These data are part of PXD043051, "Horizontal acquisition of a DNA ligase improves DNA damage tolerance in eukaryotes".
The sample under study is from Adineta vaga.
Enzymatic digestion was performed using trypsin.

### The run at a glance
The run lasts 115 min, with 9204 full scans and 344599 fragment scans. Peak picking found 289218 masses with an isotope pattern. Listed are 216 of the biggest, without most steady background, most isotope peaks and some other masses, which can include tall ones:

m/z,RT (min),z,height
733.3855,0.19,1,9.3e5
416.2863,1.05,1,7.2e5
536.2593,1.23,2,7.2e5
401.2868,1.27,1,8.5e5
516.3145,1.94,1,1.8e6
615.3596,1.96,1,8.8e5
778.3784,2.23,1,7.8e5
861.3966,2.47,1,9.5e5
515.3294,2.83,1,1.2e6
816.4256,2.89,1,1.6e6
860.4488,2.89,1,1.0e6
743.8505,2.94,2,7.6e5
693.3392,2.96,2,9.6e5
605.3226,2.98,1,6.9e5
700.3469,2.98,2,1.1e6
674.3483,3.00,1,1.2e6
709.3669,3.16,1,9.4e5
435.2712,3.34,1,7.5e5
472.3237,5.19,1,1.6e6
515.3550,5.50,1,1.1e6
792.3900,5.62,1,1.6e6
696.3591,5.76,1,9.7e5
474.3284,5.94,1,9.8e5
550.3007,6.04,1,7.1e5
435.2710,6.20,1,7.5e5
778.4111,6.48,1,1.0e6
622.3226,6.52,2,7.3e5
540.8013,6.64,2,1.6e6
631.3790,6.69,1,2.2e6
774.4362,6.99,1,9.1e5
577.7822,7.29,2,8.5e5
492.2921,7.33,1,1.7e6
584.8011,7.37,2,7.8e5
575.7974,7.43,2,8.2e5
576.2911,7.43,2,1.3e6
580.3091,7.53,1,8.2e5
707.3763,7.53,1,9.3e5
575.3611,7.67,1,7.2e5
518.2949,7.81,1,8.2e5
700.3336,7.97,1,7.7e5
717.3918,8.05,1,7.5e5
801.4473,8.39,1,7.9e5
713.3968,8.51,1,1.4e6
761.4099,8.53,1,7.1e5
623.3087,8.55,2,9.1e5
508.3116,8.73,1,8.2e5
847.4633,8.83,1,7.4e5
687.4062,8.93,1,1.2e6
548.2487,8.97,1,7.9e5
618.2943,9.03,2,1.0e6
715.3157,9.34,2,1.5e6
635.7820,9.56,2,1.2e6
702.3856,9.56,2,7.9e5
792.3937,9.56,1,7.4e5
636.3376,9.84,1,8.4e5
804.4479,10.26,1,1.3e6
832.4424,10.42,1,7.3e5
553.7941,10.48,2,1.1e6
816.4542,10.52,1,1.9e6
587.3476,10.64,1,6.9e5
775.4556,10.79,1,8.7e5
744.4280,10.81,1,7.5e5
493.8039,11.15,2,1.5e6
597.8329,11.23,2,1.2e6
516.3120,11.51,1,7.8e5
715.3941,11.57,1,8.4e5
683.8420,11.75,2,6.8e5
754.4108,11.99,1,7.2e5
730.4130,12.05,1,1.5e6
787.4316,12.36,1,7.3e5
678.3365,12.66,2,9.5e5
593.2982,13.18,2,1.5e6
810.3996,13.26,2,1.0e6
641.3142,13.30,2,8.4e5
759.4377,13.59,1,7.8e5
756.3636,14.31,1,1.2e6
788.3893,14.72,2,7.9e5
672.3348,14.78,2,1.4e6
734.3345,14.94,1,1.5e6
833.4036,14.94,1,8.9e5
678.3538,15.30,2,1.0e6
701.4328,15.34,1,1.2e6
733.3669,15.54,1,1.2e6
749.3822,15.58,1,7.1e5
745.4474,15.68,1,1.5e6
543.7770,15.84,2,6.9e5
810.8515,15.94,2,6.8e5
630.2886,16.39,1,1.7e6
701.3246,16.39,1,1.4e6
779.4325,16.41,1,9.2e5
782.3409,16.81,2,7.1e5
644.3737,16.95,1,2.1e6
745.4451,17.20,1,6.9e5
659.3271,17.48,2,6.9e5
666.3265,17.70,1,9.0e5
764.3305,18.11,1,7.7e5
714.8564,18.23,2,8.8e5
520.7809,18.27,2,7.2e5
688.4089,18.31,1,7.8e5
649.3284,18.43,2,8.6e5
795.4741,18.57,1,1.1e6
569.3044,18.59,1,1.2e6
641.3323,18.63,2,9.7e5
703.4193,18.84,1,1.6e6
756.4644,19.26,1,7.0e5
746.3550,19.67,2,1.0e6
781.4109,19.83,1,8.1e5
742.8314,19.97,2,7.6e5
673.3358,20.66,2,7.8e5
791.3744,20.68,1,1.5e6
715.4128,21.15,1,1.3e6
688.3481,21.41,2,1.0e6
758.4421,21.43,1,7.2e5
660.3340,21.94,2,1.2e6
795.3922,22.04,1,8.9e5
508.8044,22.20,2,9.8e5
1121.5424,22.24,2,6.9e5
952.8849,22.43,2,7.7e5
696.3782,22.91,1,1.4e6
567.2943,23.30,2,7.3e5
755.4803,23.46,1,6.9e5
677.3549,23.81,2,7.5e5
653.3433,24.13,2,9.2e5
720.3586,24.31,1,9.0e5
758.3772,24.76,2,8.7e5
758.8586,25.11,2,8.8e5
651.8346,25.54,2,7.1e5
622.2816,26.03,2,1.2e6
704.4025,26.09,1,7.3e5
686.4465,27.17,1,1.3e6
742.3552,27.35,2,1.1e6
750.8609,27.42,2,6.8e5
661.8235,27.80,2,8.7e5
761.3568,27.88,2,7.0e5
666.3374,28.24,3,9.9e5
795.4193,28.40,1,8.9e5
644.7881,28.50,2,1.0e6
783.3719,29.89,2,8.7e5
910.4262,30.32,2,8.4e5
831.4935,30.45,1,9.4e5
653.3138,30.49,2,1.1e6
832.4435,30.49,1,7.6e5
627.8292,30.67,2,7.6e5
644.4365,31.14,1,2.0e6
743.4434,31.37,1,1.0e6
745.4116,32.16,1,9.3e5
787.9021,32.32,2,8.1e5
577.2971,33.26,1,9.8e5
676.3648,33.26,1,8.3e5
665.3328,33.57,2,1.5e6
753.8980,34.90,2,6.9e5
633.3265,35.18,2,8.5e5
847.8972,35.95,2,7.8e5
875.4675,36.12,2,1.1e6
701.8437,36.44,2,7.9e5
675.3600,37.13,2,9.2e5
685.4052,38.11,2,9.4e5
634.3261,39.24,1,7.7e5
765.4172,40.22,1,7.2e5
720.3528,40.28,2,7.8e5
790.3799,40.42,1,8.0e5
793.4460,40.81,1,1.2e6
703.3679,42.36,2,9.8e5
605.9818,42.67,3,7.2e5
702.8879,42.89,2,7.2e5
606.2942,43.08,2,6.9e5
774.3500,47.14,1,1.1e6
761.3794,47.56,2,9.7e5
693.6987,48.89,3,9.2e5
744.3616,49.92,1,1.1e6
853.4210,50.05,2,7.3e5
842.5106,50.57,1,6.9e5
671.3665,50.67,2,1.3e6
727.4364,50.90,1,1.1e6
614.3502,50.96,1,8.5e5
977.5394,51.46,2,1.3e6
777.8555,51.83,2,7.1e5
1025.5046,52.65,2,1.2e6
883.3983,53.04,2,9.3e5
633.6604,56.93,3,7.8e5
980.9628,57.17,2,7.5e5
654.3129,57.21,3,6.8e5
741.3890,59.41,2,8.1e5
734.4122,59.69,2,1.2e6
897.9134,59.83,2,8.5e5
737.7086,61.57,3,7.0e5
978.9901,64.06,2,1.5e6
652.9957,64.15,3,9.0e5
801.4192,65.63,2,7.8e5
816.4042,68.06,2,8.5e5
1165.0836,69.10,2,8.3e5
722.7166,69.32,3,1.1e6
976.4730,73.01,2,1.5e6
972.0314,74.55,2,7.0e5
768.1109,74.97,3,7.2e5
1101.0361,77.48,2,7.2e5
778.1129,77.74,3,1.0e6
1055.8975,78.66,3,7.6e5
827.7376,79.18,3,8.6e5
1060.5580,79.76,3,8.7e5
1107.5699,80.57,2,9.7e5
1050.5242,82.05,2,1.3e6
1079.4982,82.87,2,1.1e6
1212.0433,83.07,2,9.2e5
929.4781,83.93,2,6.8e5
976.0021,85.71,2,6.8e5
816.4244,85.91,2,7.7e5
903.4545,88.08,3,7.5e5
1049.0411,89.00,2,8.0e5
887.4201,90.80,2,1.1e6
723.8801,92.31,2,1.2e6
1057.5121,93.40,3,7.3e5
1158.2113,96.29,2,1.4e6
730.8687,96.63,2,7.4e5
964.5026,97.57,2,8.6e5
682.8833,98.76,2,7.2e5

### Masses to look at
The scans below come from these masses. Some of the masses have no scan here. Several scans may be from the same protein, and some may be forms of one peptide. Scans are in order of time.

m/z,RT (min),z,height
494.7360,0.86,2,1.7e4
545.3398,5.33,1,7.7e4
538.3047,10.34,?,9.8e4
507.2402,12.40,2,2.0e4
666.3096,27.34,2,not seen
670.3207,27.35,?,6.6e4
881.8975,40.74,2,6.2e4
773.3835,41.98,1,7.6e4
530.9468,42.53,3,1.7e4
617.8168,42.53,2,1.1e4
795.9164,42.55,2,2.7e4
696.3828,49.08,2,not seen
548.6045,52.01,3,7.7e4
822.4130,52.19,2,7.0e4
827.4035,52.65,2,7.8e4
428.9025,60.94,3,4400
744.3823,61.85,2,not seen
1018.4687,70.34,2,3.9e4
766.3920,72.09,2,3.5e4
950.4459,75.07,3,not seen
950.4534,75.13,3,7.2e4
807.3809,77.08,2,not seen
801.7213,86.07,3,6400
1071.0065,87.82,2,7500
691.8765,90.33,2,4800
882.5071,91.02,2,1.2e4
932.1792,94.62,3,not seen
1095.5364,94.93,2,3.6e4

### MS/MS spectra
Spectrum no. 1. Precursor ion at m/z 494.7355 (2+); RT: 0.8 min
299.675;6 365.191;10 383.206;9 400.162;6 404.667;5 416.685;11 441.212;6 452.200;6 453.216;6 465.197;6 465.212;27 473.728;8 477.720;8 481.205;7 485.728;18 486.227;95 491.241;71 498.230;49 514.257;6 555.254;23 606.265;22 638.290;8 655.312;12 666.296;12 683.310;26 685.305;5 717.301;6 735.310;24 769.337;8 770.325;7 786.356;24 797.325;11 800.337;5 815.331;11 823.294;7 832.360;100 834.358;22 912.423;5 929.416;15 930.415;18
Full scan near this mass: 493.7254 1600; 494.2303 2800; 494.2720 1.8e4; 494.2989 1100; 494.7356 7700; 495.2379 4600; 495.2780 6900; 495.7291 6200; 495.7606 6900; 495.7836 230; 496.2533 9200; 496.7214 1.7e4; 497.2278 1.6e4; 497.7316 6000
Likeliest peptide: RPEDGQMR
Reliability: almost certain, 99%
Close rivals: none
Explained peaks: y4 (491.24), y5 (606.27), y6 (735.31), y7 (832.36), y7 2+ (416.69), b3 (383.21), b4 (498.23), b5 (555.25), b6 (683.31), y6-H2O (717.30), y7-NH3 (815.33), b3-H2O (365.19), b4-NH3 (481.21), b7-NH3 (797.33), a6 (655.31), parent-H2O 2+ (485.73), parent-NH3 2+ (486.23)

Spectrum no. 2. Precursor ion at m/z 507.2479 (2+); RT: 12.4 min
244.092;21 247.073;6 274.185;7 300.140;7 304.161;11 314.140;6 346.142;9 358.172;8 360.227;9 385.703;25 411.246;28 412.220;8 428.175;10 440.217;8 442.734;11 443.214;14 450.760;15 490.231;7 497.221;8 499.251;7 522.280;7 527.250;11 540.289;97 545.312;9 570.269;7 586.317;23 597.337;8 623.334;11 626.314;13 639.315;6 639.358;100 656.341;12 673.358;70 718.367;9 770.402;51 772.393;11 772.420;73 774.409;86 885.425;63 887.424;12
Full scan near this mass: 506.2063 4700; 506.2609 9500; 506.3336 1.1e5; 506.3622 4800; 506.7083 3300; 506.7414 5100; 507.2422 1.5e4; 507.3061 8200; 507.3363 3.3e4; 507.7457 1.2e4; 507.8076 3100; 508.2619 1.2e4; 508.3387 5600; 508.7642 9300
Likeliest peptide: GADMVEHVR
Reliability: almost certain, 98%
Close rivals: none
Explained peaks: y2 (274.19), y3 (411.25), y4 (540.29), y5 (639.36), y6 (770.40), y6 2+ (385.70), y7 (885.43), y7 2+ (443.21), b3 (244.09), y4-H2O (522.28), internal-DM (247.07), internal-DMV (346.14), internal-MVEH (497.22)

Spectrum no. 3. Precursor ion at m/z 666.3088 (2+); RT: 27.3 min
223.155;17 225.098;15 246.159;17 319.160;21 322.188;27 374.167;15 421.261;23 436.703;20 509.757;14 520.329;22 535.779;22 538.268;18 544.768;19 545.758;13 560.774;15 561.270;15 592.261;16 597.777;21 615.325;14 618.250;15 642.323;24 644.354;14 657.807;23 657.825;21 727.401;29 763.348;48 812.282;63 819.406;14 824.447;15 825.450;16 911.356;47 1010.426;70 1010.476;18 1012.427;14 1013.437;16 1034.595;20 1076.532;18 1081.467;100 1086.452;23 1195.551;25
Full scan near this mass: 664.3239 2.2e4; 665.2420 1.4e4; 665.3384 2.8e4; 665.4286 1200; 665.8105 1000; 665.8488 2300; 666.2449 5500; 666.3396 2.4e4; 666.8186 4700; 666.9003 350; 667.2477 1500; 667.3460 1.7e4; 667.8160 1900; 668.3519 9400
Likeliest peptide: HLAVVC[+57.0215]C[+57.0215]MDAR
Reliability: almost certain, 99%
Close rivals: none
Explained peaks: y2 (246.16), y6 (812.28), y7 (911.36), y8 (1010.43), y9 (1081.47), y10 2+ (597.78), b3 (322.19), b4 (421.26), b5 (520.33), b9 (1086.45), a2 (223.16)

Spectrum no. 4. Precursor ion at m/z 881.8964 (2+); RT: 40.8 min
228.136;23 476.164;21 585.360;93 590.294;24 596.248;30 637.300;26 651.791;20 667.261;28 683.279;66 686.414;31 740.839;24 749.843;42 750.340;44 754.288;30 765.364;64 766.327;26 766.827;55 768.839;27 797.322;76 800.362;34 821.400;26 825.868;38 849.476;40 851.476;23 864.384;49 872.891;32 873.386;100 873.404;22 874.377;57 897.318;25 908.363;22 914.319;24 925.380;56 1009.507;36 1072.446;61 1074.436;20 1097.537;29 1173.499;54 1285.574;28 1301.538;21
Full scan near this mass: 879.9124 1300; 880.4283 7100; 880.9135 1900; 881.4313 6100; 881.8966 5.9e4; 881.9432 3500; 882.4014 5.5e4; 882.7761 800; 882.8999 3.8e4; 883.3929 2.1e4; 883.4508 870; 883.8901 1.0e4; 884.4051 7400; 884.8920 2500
Likeliest peptide: YTTGDESC[+57.0215]YTPVIEK
Reliability: almost certain, 99%
Close rivals: none
Explained peaks: y5 (585.36), y6 (686.41), y7 (849.48), y8 (1009.51), y13 2+ (749.84), y14 2+ (800.36), b6 (667.26), b7 (754.29), b8 (914.32), y13-H2O 2+ (740.84), parent-H2O 2+ (872.89), parent-NH3 2+ (873.39), y13 2+ isotope (750.34)

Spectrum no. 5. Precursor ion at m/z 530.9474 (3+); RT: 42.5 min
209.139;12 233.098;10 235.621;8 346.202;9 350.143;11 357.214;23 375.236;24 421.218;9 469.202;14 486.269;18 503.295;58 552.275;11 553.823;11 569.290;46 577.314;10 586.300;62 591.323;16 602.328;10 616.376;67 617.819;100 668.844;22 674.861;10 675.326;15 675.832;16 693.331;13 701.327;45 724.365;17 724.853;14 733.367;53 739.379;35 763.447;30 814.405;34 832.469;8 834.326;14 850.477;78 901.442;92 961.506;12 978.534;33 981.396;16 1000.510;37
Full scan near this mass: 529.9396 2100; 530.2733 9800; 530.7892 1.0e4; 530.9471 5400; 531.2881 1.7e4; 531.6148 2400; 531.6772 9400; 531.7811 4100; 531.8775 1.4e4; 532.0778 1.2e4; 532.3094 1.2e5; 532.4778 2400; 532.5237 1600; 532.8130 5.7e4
Likeliest peptide: IKDPHVSLDFYTR
Reliability: almost certain, 99%
Close rivals: none
Explained peaks: y4 (586.30), y5 (701.33), y6 (814.41), y7 (901.44), y8 (1000.51), y9 2+ (569.29), y10 2+ (617.82), y11 2+ (675.33), y12 2+ (739.38), b3 (357.21), b5 (591.32), y3-H2O (421.22), y11 2+ isotope (675.83)

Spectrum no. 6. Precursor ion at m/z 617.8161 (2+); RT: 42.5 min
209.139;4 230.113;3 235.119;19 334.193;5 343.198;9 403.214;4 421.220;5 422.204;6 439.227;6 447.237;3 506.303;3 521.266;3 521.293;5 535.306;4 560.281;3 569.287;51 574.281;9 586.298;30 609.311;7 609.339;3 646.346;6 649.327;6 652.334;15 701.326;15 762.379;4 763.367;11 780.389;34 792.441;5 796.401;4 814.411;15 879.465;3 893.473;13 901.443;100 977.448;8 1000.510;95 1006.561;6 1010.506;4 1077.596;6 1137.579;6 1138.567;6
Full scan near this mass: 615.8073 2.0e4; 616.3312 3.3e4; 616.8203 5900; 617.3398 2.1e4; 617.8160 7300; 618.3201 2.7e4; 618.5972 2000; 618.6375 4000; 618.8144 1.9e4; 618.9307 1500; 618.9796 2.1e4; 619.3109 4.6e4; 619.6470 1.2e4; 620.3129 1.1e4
Relative to scan 5, the neutral mass is about 356.20 Da lighter. The two peak together, so the shorter may have broken off the longer in the ion source. Recurring here: that scan's y4, y5, y6, y7, y8 and y9 2+. Moved by the same mass: scan 5's b5 to 235.12 (b2 here).
Likeliest peptide: PHVSLDFYTR
Reliability: almost certain, 99%
Close rivals: none
Explained peaks: y3 (439.23), y4 (586.30), y5 (701.33), y6 (814.41), y7 (901.44), y8 (1000.51), y9 (1137.58), y9 2+ (569.29), b2 (235.12), b4 (421.22), b6 (649.33), b7 (796.40), y3-NH3 (422.20), y9-H2O 2+ (560.28)

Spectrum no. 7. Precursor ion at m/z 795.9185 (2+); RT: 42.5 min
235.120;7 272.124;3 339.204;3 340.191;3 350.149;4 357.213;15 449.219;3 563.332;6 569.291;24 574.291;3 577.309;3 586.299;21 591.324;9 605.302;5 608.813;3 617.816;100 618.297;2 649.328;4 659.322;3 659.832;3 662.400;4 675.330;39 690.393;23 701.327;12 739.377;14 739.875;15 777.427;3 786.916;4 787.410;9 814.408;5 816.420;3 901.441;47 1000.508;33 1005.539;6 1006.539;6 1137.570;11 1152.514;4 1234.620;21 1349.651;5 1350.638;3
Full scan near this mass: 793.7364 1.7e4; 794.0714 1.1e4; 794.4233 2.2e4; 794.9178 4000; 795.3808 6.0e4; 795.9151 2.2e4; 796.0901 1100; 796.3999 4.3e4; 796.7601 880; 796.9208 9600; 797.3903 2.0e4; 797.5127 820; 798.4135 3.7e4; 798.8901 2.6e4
The same neutral mass as scan 5, in a different charge state and at about the same time. Recurring here: that scan's y5, y6, y7, y8, y9 2+, y10 2+, y11 2+ and y12 2+.
Likeliest peptide: IKDPHVSLDFYTR
Reliability: almost certain, 99%
Close rivals: none
Explained peaks: y4 (586.30), y5 (701.33), y6 (814.41), y7 (901.44), y8 (1000.51), y9 (1137.57), y9 2+ (569.29), y10 (1234.62), y10 2+ (617.82), y11 (1349.65), y11 2+ (675.33), y12 2+ (739.38), b3 (357.21), b5 (591.32), b6 (690.39), b7 (777.43), b9 (1005.54), y10-H2O 2+ (608.81), b3-H2O (339.20), b3-NH3 (340.19), b11-H2O 2+ (649.33), a5 (563.33), a6 (662.40), parent-H2O 2+ (786.92), parent-NH3 2+ (787.41), internal-PH (235.12), internal-DPH (350.15), y12 2+ isotope (739.88), b9 isotope (1006.54)

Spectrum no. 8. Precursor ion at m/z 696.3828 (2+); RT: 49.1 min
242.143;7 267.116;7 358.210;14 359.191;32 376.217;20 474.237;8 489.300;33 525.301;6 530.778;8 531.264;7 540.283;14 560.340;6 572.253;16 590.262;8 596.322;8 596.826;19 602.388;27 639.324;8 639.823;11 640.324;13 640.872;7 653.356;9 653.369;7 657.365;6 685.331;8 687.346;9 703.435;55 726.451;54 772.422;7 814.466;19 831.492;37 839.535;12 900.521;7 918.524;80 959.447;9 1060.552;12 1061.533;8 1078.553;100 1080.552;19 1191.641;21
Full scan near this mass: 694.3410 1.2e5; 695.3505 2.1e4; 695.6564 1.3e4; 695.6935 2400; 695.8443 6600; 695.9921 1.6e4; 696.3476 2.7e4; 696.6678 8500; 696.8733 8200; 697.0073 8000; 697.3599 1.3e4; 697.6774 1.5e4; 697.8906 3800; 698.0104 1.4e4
Likeliest peptide: SLVC[+71.0371]SQTLLQTK
Reliability: more likely than not, 75%
Close rivals: none
Explained peaks: y3 (376.22), y4 (489.30), y5 (602.39), y6 (703.44), y7 (831.49), y8 (918.52), y10 (1191.64), y10 2+ (596.32), b4 (474.24), y3-H2O (358.21), y3-NH3 (359.19), y7-NH3 (814.47), y8-H2O (900.52)

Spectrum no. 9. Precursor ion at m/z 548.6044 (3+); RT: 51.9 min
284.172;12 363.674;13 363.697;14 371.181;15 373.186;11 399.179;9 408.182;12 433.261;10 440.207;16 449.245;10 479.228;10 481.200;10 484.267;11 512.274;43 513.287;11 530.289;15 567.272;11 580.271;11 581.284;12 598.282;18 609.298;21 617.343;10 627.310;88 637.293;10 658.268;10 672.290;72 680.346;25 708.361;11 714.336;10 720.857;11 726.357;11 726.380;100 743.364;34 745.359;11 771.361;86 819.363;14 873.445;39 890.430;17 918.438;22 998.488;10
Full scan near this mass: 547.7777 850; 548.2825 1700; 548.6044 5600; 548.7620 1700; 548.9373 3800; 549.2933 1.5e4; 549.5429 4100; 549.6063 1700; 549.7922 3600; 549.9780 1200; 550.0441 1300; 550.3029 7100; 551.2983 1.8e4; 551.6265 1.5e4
Likeliest peptide: GFGHIC[+57.0215]VFVDDLHK
Reliability: almost certain, 99%
Close rivals: none
Explained peaks: y2 (284.17), y4 (512.27), y5 (627.31), y6 (726.38), y6 2+ (363.70), y7 (873.45), b4 (399.18), b6 (672.29), b7 (771.36), b8 (918.44), y5-H2O (609.30), y6-H2O (708.36), a4 (371.18), a7 (743.36), a8 (890.43)

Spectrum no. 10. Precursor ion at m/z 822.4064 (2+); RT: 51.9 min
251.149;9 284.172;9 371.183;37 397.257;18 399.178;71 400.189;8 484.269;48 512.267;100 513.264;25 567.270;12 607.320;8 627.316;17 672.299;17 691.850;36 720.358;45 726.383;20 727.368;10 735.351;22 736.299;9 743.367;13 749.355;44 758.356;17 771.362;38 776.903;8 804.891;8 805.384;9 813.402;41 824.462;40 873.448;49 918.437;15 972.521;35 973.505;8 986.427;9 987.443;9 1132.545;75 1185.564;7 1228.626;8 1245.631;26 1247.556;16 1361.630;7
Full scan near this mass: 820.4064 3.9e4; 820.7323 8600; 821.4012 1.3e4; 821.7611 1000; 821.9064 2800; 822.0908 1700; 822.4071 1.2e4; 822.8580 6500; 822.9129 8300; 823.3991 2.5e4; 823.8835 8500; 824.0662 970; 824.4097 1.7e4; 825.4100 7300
Same neutral mass as scan 9, at another charge and at about the same time. Recurring here: scan 9's b4, b6, b7, b8, y2, y5, y6 and y7.
Likeliest peptide: GFGHIC[+57.0215]VFVDDLHK
Reliability: almost certain, 99%
Close rivals: none
Explained peaks: y2 (284.17), y3 (397.26), y5 (627.32), y6 (726.38), y7 (873.45), y8 (972.52), y10 (1245.63), y11 2+ (691.85), y12 2+ (720.36), b4 (399.18), b5 (512.27), b6 (672.30), b7 (771.36), b8 (918.44), b10 (1132.55), b11 (1247.56), b13 2+ (749.36), y10-NH3 (1228.63), a4 (371.18), a5 (484.27), a7 (743.37), parent-H2O 2+ (813.40), internal-HI (251.15)

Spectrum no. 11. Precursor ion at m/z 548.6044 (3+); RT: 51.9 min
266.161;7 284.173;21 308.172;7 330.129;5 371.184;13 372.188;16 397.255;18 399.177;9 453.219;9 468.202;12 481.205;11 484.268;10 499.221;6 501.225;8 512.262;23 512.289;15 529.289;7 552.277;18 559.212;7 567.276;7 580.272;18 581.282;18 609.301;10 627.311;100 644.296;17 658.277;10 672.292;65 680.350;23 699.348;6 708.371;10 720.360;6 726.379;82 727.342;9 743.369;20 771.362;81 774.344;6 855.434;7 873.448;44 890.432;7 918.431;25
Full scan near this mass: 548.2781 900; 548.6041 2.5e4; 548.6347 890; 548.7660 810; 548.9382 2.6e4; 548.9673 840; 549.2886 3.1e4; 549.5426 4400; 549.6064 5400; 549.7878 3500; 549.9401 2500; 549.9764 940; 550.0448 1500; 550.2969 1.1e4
Same precursor as scan 9 and at about the same time. Shared peaks include that scan's b4, b6, b7, b8, y2, y5, y6 and y7.
Likeliest peptide: GFGHIC[+57.0215]VFVDDLHK
Reliability: almost certain, 99%
Close rivals: none
Explained peaks: y2 (284.17), y3 (397.26), y4 (512.29), y5 (627.31), y6 (726.38), y7 (873.45), y12 2+ (720.36), b4 (399.18), b5 (512.26), b6 (672.29), b7 (771.36), b8 (918.43), y2-H2O (266.16), y5-H2O (609.30), y6-H2O (708.37), y7-H2O (855.43), a4 (371.18), a5 (484.27), a6 (644.30), a7 (743.37), a8 (890.43), internal-GHI (308.17), internal-VDD (330.13), internal-GHIC[+57.0215] (468.20), internal-DDLH (481.21)

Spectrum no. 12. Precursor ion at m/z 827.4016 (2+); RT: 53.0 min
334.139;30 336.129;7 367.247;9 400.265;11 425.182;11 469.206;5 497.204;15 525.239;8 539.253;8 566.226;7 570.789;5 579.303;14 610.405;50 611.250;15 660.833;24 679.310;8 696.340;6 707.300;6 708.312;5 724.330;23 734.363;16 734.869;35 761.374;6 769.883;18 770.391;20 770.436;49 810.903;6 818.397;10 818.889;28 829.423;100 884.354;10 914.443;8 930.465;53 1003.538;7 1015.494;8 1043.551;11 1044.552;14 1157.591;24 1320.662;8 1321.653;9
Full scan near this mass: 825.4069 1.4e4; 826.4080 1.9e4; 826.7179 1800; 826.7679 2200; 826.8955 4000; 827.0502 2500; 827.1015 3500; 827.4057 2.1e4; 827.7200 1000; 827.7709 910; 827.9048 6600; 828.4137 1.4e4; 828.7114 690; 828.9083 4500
Likeliest peptide: DAFYNLC[+57.0215]C[+57.0215]PLRPK
Reliability: highly likely, 90%
Close rivals: DAFYNLC[+57.0215]C[+57.0215]PIRPK (less likely, 10%)
Explained peaks (top candidate): y3 (400.27), y5 (610.41), y6 (770.44), y7 (930.47), y8 (1043.55), y9 (1157.59), y9 2+ (579.30), y10 (1320.66), y10 2+ (660.83), y11 2+ (734.36), y12 2+ (769.88), b3 (334.14), b4 (497.20), b5 (611.25), b6 (724.33), b7 (884.35), y9-NH3 2+ (570.79), y12-NH3 2+ (761.37), b6-NH3 (707.30), a4 (469.21), a6 (696.34), parent-H2O 2+ (818.40), parent-NH3 2+ (818.89), internal-PLR (367.25), internal-FYN (425.18), y12 2+ isotope (770.39), y8 isotope (1044.55)

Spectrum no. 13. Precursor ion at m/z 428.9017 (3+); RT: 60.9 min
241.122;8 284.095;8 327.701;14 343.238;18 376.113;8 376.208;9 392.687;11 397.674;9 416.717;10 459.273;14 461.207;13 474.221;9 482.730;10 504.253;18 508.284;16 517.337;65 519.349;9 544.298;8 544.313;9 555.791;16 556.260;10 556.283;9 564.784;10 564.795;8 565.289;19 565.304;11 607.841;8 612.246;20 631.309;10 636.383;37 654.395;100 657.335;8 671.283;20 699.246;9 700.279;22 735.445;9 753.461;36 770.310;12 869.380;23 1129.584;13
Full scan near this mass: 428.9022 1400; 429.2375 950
Likeliest peptide: no confident match

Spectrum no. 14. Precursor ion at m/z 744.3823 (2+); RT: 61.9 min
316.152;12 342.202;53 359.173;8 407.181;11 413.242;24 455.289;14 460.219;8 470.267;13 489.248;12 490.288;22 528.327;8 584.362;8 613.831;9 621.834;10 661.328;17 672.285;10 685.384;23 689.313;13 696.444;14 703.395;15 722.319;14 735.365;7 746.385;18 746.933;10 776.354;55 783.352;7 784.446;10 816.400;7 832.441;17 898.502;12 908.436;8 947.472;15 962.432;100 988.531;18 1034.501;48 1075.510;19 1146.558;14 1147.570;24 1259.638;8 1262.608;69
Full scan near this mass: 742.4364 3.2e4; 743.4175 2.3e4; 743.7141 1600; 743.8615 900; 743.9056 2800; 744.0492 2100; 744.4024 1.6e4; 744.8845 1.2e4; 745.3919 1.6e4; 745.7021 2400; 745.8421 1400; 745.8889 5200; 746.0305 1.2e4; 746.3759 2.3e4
Likeliest peptide: VELAIWDTAGQER
Reliability: almost certain, 99%
Close rivals: none
Explained peaks: y4 (489.25), y6 (661.33), y7 (776.35), y8 (962.43), y9 (1075.51), y10 (1146.56), y11 (1259.64), b3 (342.20), b4 (413.24), parent-H2O 2+ (735.37)
Probably mixed in: IIDLSDENVTELK, 2+, precursor 744.89. Ions: b4 (455.29), y4 (490.29), y6 (703.40), y7 (832.44), y8 (947.47), y9 (1034.50), y11 (1262.61)

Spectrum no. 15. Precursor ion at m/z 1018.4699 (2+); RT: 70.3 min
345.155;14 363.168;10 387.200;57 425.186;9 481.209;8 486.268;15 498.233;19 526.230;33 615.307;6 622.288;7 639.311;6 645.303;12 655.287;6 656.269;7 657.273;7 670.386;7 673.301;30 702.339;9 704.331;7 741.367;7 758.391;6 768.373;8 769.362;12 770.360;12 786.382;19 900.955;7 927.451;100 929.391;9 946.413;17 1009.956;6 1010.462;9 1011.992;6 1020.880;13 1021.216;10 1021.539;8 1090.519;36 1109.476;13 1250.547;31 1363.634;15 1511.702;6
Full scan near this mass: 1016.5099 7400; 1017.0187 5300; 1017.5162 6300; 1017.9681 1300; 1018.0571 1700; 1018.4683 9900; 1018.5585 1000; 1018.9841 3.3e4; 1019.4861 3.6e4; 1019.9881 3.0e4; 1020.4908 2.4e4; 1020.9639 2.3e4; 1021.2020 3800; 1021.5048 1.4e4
Likeliest peptide: FTNYFLC[+57.0215]YPQSEVPDR
Reliability: almost certain, 99%
Close rivals: none
Explained peaks: y3 (387.20), y4 (486.27), y5 (615.31), y6 (702.34), y8 (927.45), y9 (1090.52), y10 (1250.55), y11 (1363.63), b3 (363.17), b4 (526.23), b5 (673.30), b6 (786.38), b7 (946.41), b8 (1109.48), b3-H2O (345.16), b5-H2O (655.29), b5-NH3 (656.27), b6-H2O (768.37), b6-NH3 (769.36), b7-NH3 (929.39), a4 (498.23), a5 (645.30), a6 (758.39), parent-NH3 2+ (1009.96), internal-NYF (425.19), b6-NH3 isotope (770.36), parent-NH3 2+ isotope (1010.46)

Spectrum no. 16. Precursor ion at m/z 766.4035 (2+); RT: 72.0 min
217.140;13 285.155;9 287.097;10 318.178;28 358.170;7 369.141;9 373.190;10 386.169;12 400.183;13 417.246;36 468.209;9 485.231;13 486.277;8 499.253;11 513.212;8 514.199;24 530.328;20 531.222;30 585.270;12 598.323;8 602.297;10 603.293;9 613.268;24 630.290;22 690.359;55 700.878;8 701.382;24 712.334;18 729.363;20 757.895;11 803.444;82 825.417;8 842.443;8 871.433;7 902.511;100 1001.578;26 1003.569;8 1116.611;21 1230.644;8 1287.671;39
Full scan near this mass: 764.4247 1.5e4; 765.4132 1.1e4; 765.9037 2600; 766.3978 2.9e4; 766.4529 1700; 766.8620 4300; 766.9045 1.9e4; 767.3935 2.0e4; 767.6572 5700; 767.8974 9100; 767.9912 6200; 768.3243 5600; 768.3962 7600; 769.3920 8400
Likeliest peptide: MLGNDVVLC[+57.0215]IVGNK
Reliability: almost certain, 99%
Close rivals: none
Explained peaks: y3 (318.18), y4 (417.25), y5 (530.33), y6 (690.36), y7 (803.44), y8 (902.51), y9 (1001.58), y10 (1116.61), y11 (1230.64), y12 (1287.67), y13 2+ (700.88), b5 (531.22), b6 (630.29), b7 (729.36), b8 (842.44), b5-H2O (513.21), b5-NH3 (514.20), b6-NH3 (613.27), b7-NH3 (712.33), b8-NH3 (825.42), a2 (217.14), a6 (602.30), parent-NH3 2+ (757.90), internal-LGN (285.16), internal-GND (287.10), internal-VLC[+57.0215] (373.19), internal-GNDV (386.17), internal-LGND (400.18), internal-VLC[+57.0215]I (486.28)

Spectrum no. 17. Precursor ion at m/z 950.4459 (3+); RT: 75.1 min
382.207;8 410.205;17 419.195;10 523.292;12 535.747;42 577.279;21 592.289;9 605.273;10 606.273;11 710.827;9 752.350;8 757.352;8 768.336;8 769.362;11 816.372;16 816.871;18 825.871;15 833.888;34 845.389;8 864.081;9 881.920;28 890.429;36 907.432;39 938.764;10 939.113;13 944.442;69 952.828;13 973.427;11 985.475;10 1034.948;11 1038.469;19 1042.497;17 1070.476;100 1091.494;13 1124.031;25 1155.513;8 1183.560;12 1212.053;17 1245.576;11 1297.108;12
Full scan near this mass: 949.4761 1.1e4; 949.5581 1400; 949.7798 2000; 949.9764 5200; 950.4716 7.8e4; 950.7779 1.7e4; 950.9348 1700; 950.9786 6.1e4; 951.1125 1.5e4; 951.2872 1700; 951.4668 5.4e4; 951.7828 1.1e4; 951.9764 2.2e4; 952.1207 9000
Likeliest peptide: QQGILELC[+57.0215]HNWGTELPESDFQGYK
Reliability: highly likely, 90%
Close rivals: none
Explained peaks: y6 (757.35), y8 (973.43), y9 (1070.48), y9 2+ (535.75), y10 (1183.56), y10 2+ (592.29), y19 2+ (1155.51), y20 2+ (1212.05), y22 2+ (1297.11), b13 2+ (769.36), b14 2+ (833.89), b15 2+ (890.43), b4-NH3 (410.21), b5-NH3 (523.29), b15-NH3 2+ (881.92), b18-NH3 2+ (1038.47), parent-H2O 3+ (944.44)

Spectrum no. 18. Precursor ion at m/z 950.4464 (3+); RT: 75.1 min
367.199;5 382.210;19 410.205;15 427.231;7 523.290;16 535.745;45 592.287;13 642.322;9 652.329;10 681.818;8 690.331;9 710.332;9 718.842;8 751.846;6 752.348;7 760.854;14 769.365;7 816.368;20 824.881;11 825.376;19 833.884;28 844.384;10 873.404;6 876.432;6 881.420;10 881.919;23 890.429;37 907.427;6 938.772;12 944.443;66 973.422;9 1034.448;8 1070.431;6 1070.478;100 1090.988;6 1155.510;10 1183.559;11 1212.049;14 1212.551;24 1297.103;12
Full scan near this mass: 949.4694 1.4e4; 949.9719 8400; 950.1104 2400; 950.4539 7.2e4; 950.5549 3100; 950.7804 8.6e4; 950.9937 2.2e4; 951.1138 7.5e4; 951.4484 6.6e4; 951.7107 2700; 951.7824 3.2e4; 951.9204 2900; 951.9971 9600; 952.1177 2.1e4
Same precursor as scan 17 and at about the same time. Recurring here: scan 17's y8, y9, y9 2+, y10, y10 2+, y19 2+, y20 2+ and y22 2+.
Likeliest peptide: QQGILELC[+57.0215]HNWGTELPESDFQGYK
Reliability: almost certain, 99%
Close rivals: none
Explained peaks: y3 (367.20), y5 (642.32), y7 (844.38), y8 (973.42), y9 (1070.48), y9 2+ (535.75), y10 (1183.56), y10 2+ (592.29), y17 2+ (1034.45), y18 2+ (1090.99), y19 2+ (1155.51), y20 2+ (1212.05), y22 2+ (1297.10), b4 (427.23), b11 2+ (690.33), b12 2+ (718.84), b13 2+ (769.37), b14 2+ (833.88), b15 2+ (890.43), b4-NH3 (410.21), b5-NH3 (523.29), b6-NH3 (652.33), b11-NH3 2+ (681.82), b12-NH3 2+ (710.33), b13-NH3 2+ (760.85), b14-H2O 2+ (824.88), b14-NH3 2+ (825.38), b15-H2O 2+ (881.42), b15-NH3 2+ (881.92), parent-H2O 3+ (944.44), y20 2+ isotope (1212.55)

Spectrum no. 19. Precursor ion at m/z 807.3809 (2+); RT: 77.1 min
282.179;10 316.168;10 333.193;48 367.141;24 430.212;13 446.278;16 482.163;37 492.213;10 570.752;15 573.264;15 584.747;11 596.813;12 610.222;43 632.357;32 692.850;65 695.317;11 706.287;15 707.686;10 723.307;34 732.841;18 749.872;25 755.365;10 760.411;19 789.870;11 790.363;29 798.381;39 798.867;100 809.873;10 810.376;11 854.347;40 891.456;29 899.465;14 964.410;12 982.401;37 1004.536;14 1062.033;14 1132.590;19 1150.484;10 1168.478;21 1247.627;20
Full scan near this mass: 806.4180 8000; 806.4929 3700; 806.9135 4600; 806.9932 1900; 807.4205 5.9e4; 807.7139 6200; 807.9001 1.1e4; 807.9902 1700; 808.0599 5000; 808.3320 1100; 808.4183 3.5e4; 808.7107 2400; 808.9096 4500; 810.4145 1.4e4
Likeliest peptide: DNHDQLMKWLWQ
Reliability: almost certain, 99%
Close rivals: none
Explained peaks: y5 (760.41), y6 (891.46), y7 (1004.54), y8 (1132.59), y9 (1247.63), y10 2+ (692.85), y11 2+ (749.87), b3 (367.14), b4 (482.16), b5 (610.22), b6 (723.31), b7 (854.35), b6-NH3 (706.29), parent-H2O 2+ (798.38), parent-NH3 2+ (798.87)

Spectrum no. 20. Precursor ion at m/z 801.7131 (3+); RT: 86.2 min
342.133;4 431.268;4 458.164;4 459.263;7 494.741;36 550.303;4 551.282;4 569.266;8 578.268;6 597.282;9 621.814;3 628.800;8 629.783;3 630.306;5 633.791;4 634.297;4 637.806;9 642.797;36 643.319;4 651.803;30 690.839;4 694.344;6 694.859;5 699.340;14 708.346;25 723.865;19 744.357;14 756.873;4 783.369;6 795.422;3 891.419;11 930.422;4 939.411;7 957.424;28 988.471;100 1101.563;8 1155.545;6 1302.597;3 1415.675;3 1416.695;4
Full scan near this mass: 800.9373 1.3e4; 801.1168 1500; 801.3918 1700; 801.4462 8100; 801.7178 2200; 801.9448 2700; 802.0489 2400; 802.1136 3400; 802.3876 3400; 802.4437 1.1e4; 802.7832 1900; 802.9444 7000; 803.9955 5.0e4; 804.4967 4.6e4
Likeliest peptide: GRLPDEDSSPTFLPFFC[+57.0215]YVR
Reliability: highly likely, 90%
Close rivals: none
Explained peaks: y4 (597.28), y5 (744.36), y6 (891.42), y7 (988.47), y7 2+ (494.74), y8 (1101.56), y8 2+ (551.28), y11 2+ (723.87), b7 (783.37), b9 (957.42), b11 2+ (578.27), b12 (1302.60), b12 2+ (651.80), b13 (1415.68), b13 2+ (708.35), b14 2+ (756.87), b9-H2O (939.41), b11-H2O 2+ (569.27), b12-H2O 2+ (642.80), b13-H2O 2+ (699.34), internal-PDE (342.13), internal-PTFL (459.26)

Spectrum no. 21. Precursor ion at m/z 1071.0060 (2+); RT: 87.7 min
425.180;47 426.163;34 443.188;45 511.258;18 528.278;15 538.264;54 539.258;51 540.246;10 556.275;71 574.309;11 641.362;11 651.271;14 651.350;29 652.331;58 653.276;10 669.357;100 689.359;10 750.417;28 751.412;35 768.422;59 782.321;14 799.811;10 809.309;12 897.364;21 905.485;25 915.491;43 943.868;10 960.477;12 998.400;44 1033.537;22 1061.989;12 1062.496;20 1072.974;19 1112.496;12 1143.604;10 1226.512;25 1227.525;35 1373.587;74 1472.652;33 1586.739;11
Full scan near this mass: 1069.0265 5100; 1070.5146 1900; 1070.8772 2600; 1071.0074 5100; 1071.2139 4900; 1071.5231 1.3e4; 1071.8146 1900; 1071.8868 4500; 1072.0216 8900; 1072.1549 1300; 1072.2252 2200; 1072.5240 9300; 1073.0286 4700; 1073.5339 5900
Likeliest peptide: unassigned

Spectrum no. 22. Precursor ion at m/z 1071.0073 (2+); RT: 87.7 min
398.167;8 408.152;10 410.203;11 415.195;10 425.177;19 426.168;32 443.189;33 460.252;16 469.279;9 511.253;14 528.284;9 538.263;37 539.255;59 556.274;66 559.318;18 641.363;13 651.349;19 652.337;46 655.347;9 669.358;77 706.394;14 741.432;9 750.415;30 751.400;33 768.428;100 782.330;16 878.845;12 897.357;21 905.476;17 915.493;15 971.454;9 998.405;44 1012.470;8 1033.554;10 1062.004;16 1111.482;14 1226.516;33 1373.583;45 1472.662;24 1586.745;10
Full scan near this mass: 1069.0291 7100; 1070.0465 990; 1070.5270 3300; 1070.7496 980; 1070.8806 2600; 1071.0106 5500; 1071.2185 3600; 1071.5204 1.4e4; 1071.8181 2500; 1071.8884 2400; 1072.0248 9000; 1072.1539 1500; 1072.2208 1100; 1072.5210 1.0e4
Likeliest peptide: unidentified

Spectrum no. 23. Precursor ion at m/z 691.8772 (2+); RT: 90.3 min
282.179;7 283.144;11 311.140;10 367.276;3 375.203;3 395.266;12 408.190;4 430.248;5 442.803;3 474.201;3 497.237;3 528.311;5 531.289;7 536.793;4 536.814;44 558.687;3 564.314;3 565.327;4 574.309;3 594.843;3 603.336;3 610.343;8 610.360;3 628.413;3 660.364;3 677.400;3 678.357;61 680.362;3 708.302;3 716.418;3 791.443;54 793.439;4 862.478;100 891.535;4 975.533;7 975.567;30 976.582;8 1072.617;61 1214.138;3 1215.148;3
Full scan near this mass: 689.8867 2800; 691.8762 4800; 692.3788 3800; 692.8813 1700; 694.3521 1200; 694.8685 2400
Likeliest peptide: YFPLAIFNELR
Reliability: almost certain, 99%
Close rivals: none
Explained peaks: y4 (531.29), y5 (678.36), y6 (791.44), y7 (862.48), y8 (975.57), y9 (1072.62), y9 2+ (536.81), y10 2+ (610.34), b2 (311.14), b3 (408.19), b5-H2O (574.31), a2 (283.14), internal-IFN (375.20), internal-PLAI (395.27)

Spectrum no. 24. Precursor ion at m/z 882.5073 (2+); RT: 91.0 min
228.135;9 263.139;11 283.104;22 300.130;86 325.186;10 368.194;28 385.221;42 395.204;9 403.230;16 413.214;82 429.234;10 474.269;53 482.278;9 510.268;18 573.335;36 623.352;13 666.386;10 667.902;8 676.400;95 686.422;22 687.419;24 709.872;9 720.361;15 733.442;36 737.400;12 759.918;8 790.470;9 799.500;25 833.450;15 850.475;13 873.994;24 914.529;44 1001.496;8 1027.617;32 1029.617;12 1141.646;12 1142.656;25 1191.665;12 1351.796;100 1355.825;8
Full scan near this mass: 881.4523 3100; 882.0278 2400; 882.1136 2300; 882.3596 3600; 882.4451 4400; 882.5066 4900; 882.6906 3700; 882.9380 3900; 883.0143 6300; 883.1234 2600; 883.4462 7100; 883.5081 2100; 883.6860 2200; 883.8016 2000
Likeliest peptide: GQNIPLNLDLLAVVER
Reliability: almost certain, 98%
Close rivals: none
Explained peaks: y3 (403.23), y5 (573.34), y6 (686.42), y7 (799.50), y8 (914.53), y9 (1027.62), y10 (1141.65), y12 (1351.80), y12 2+ (676.40), b3 (300.13), b4 (413.21), b5 (510.27), b6 (623.35), b7 (737.40), b8 (850.48), b11 (1191.67), y3-H2O (385.22), b3-NH3 (283.10), b4-H2O (395.20), b7-NH3 (720.36), b8-NH3 (833.45), parent-NH3 2+ (873.99), internal-NI (228.14), internal-NIP (325.19), internal-PLNLDL (666.39)

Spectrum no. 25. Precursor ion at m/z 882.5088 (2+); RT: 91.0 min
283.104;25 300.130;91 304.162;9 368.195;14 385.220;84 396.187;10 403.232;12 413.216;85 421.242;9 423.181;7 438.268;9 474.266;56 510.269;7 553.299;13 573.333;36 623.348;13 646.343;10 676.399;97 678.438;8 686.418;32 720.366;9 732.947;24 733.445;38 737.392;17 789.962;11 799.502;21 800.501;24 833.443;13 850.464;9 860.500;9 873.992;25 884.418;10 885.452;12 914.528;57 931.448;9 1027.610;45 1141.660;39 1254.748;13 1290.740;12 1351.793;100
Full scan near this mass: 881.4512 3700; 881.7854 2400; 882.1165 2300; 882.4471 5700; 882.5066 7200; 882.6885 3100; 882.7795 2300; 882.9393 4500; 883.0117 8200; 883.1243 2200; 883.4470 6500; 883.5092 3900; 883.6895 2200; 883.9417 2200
The same precursor as scan 24 and at about the same time. Recurring here: that scan's y5, y6, y7, y8, y9, y10, y12 and y12 2+.
Likeliest peptide: GQNIPLNLDLLAVVER
Reliability: highly likely, 90%
Close rivals: GQNIPLNLDLLVAVER (less likely, 5%)
Explained peaks (top candidate): y2 (304.16), y3 (403.23), y5 (573.33), y6 (686.42), y7 (799.50), y8 (914.53), y9 (1027.61), y10 (1141.66), y11 (1254.75), y12 (1351.79), y12 2+ (676.40), y13 2+ (732.95), y14 2+ (789.96), b3 (300.13), b4 (413.22), b5 (510.27), b6 (623.35), b7 (737.39), b8 (850.46), y3-H2O (385.22), b3-NH3 (283.10), b4-NH3 (396.19), b7-NH3 (720.37), b8-NH3 (833.44), parent-NH3 2+ (873.99), internal-NIPL (438.27), internal-PLNLD (553.30), y13 2+ isotope (733.45)

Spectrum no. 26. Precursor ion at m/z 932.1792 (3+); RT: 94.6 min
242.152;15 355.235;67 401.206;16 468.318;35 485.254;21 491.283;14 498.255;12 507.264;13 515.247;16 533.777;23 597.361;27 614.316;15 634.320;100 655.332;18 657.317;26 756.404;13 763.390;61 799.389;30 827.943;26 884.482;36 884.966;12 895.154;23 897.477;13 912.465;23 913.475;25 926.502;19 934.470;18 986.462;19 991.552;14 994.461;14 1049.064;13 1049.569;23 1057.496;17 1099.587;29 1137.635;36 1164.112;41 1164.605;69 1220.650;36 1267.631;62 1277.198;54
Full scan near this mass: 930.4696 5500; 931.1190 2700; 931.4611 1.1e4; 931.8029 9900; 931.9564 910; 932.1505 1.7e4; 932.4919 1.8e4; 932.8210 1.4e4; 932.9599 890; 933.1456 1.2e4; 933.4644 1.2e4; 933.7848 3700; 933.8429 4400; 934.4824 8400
Likeliest peptide: no reliable match

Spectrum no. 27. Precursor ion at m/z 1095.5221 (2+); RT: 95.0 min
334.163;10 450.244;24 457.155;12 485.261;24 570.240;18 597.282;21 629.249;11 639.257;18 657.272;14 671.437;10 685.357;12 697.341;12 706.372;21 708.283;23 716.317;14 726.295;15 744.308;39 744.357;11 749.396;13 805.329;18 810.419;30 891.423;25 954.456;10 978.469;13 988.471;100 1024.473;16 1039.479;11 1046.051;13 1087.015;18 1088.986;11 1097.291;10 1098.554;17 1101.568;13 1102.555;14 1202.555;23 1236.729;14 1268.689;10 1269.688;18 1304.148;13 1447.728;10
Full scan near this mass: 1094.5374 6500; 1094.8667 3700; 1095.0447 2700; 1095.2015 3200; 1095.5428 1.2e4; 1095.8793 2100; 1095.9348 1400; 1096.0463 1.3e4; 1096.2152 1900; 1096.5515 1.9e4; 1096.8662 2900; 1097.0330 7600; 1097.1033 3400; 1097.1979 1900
Compared with scan 20, the neutral mass is about 213.09 Da lighter. Shared peaks include scan 20's y4, y5, y6, y7 and y8.
Likeliest peptide: LPDEDSSPTFLPFFC[+57.0215]YVR
Reliability: highly likely, 90%
Close rivals: none
Explained peaks: y4 (597.28), y5 (744.36), y6 (891.42), y7 (988.47), y8 (1101.57), b5 (570.24), b6 (657.27), b7 (744.31), b11 (1202.56), b6-H2O (639.26), b7-H2O (726.30), parent-NH3 2+ (1087.02), internal-PDED (457.16)

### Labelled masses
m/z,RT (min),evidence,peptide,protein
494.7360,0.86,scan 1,RPEDGQMR,a variant or close relative of lactoylglutathione lyase (A0A816CQG8)
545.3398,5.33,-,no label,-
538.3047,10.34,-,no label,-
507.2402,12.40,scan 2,GADMVEHVR,Ufm1-specific protease 2 (A0A814DXF7)
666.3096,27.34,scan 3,HLAVVC[+57.0215]C[+57.0215]MDAR,Carbonic anhydrase (A0A814CEH1)
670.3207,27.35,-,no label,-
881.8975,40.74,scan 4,YTTGDESC[+57.0215]YTPVIEK,a variant or close relative of Ufm1-specific protease 2 (A0A814DXF7)
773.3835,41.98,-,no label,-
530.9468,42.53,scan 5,IKDPHVSLDFYTR,lactoylglutathione lyase (A0A816CQG8)
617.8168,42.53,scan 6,PHVSLDFYTR,lactoylglutathione lyase (A0A816CQG8)
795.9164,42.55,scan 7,IKDPHVSLDFYTR,lactoylglutathione lyase (A0A816CQG8)
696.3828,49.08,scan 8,SLVC[+71.0371]SQTLLQTK (uncertain),"Carbonic anhydrase (A0A814CEH1), if the peptide is right"
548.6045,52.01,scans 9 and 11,GFGHIC[+57.0215]VFVDDLHK,lactoylglutathione lyase (A0A816CQG8)
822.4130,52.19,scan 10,GFGHIC[+57.0215]VFVDDLHK,lactoylglutathione lyase (A0A816CQG8)
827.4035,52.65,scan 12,DAFYNLC[+57.0215]C[+57.0215]PLRPK,Ufm1-specific protease 2 (A0A814DXF7)
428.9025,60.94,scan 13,no label,-
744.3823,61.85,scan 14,VELAIWDTAGQER,Ras-related protein Rab-21 (A0A815XG98)
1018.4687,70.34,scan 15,FTNYFLC[+57.0215]YPQSEVPDR,lactoylglutathione lyase (A0A816CQG8)
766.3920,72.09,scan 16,MLGNDVVLC[+57.0215]IVGNK,Ras-related protein Rab-21 (A0A815XG98)
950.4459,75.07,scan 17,QQGILELC[+57.0215]HNWGTELPESDFQGYK,lactoylglutathione lyase (A0A816CQG8)
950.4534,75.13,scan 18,QQGILELC[+57.0215]HNWGTELPESDFQGYK,lactoylglutathione lyase (A0A816CQG8)
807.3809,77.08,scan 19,DNHDQLMKWLWQ,lactoylglutathione lyase (A0A816CQG8)
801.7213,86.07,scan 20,GRLPDEDSSPTFLPFFC[+57.0215]YVR,Uncharacterized protein (A0A813PZU5)
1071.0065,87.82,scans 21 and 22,no label,-
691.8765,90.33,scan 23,YFPLAIFNELR,Uncharacterized protein (A0A813PZU5)
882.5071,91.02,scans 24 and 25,GQNIPLNLDLLAVVER,Ufm1-specific protease 2 (A0A814DXF7)
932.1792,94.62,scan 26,no label,-
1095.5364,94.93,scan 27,LPDEDSSPTFLPFFC[+57.0215]YVR,Uncharacterized protein (A0A813PZU5)

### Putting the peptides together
- Scans 1, 5, 6, 7, 9, 10, 11, 15, 17, 18 and 19: 7 peptides of lactoylglutathione lyase (BJG266_LOCUS39304, A0A816CQG8, Adineta steineri) or of its close relatives.
- Scans 2, 4, 12, 24 and 25: 4 peptides of Ufm1-specific protease 2 (EDS130_LOCUS12885, A0A814DXF7, Adineta ricciae) or of its close relatives.
- Scans 14 and 16: 2 peptides of Ras-related protein Rab-21 (EDS130_LOCUS27787, A0A815XG98, Adineta ricciae). These scans cover residues 55-67 and 107-120 of its 211 residues.
- Scans 20, 23 and 27: 3 peptides of Uncharacterized protein (BJG266_LOCUS2901, A0A813PZU5, Adineta steineri). These scans cover residues 587-606 and 815-825 of its 827 residues.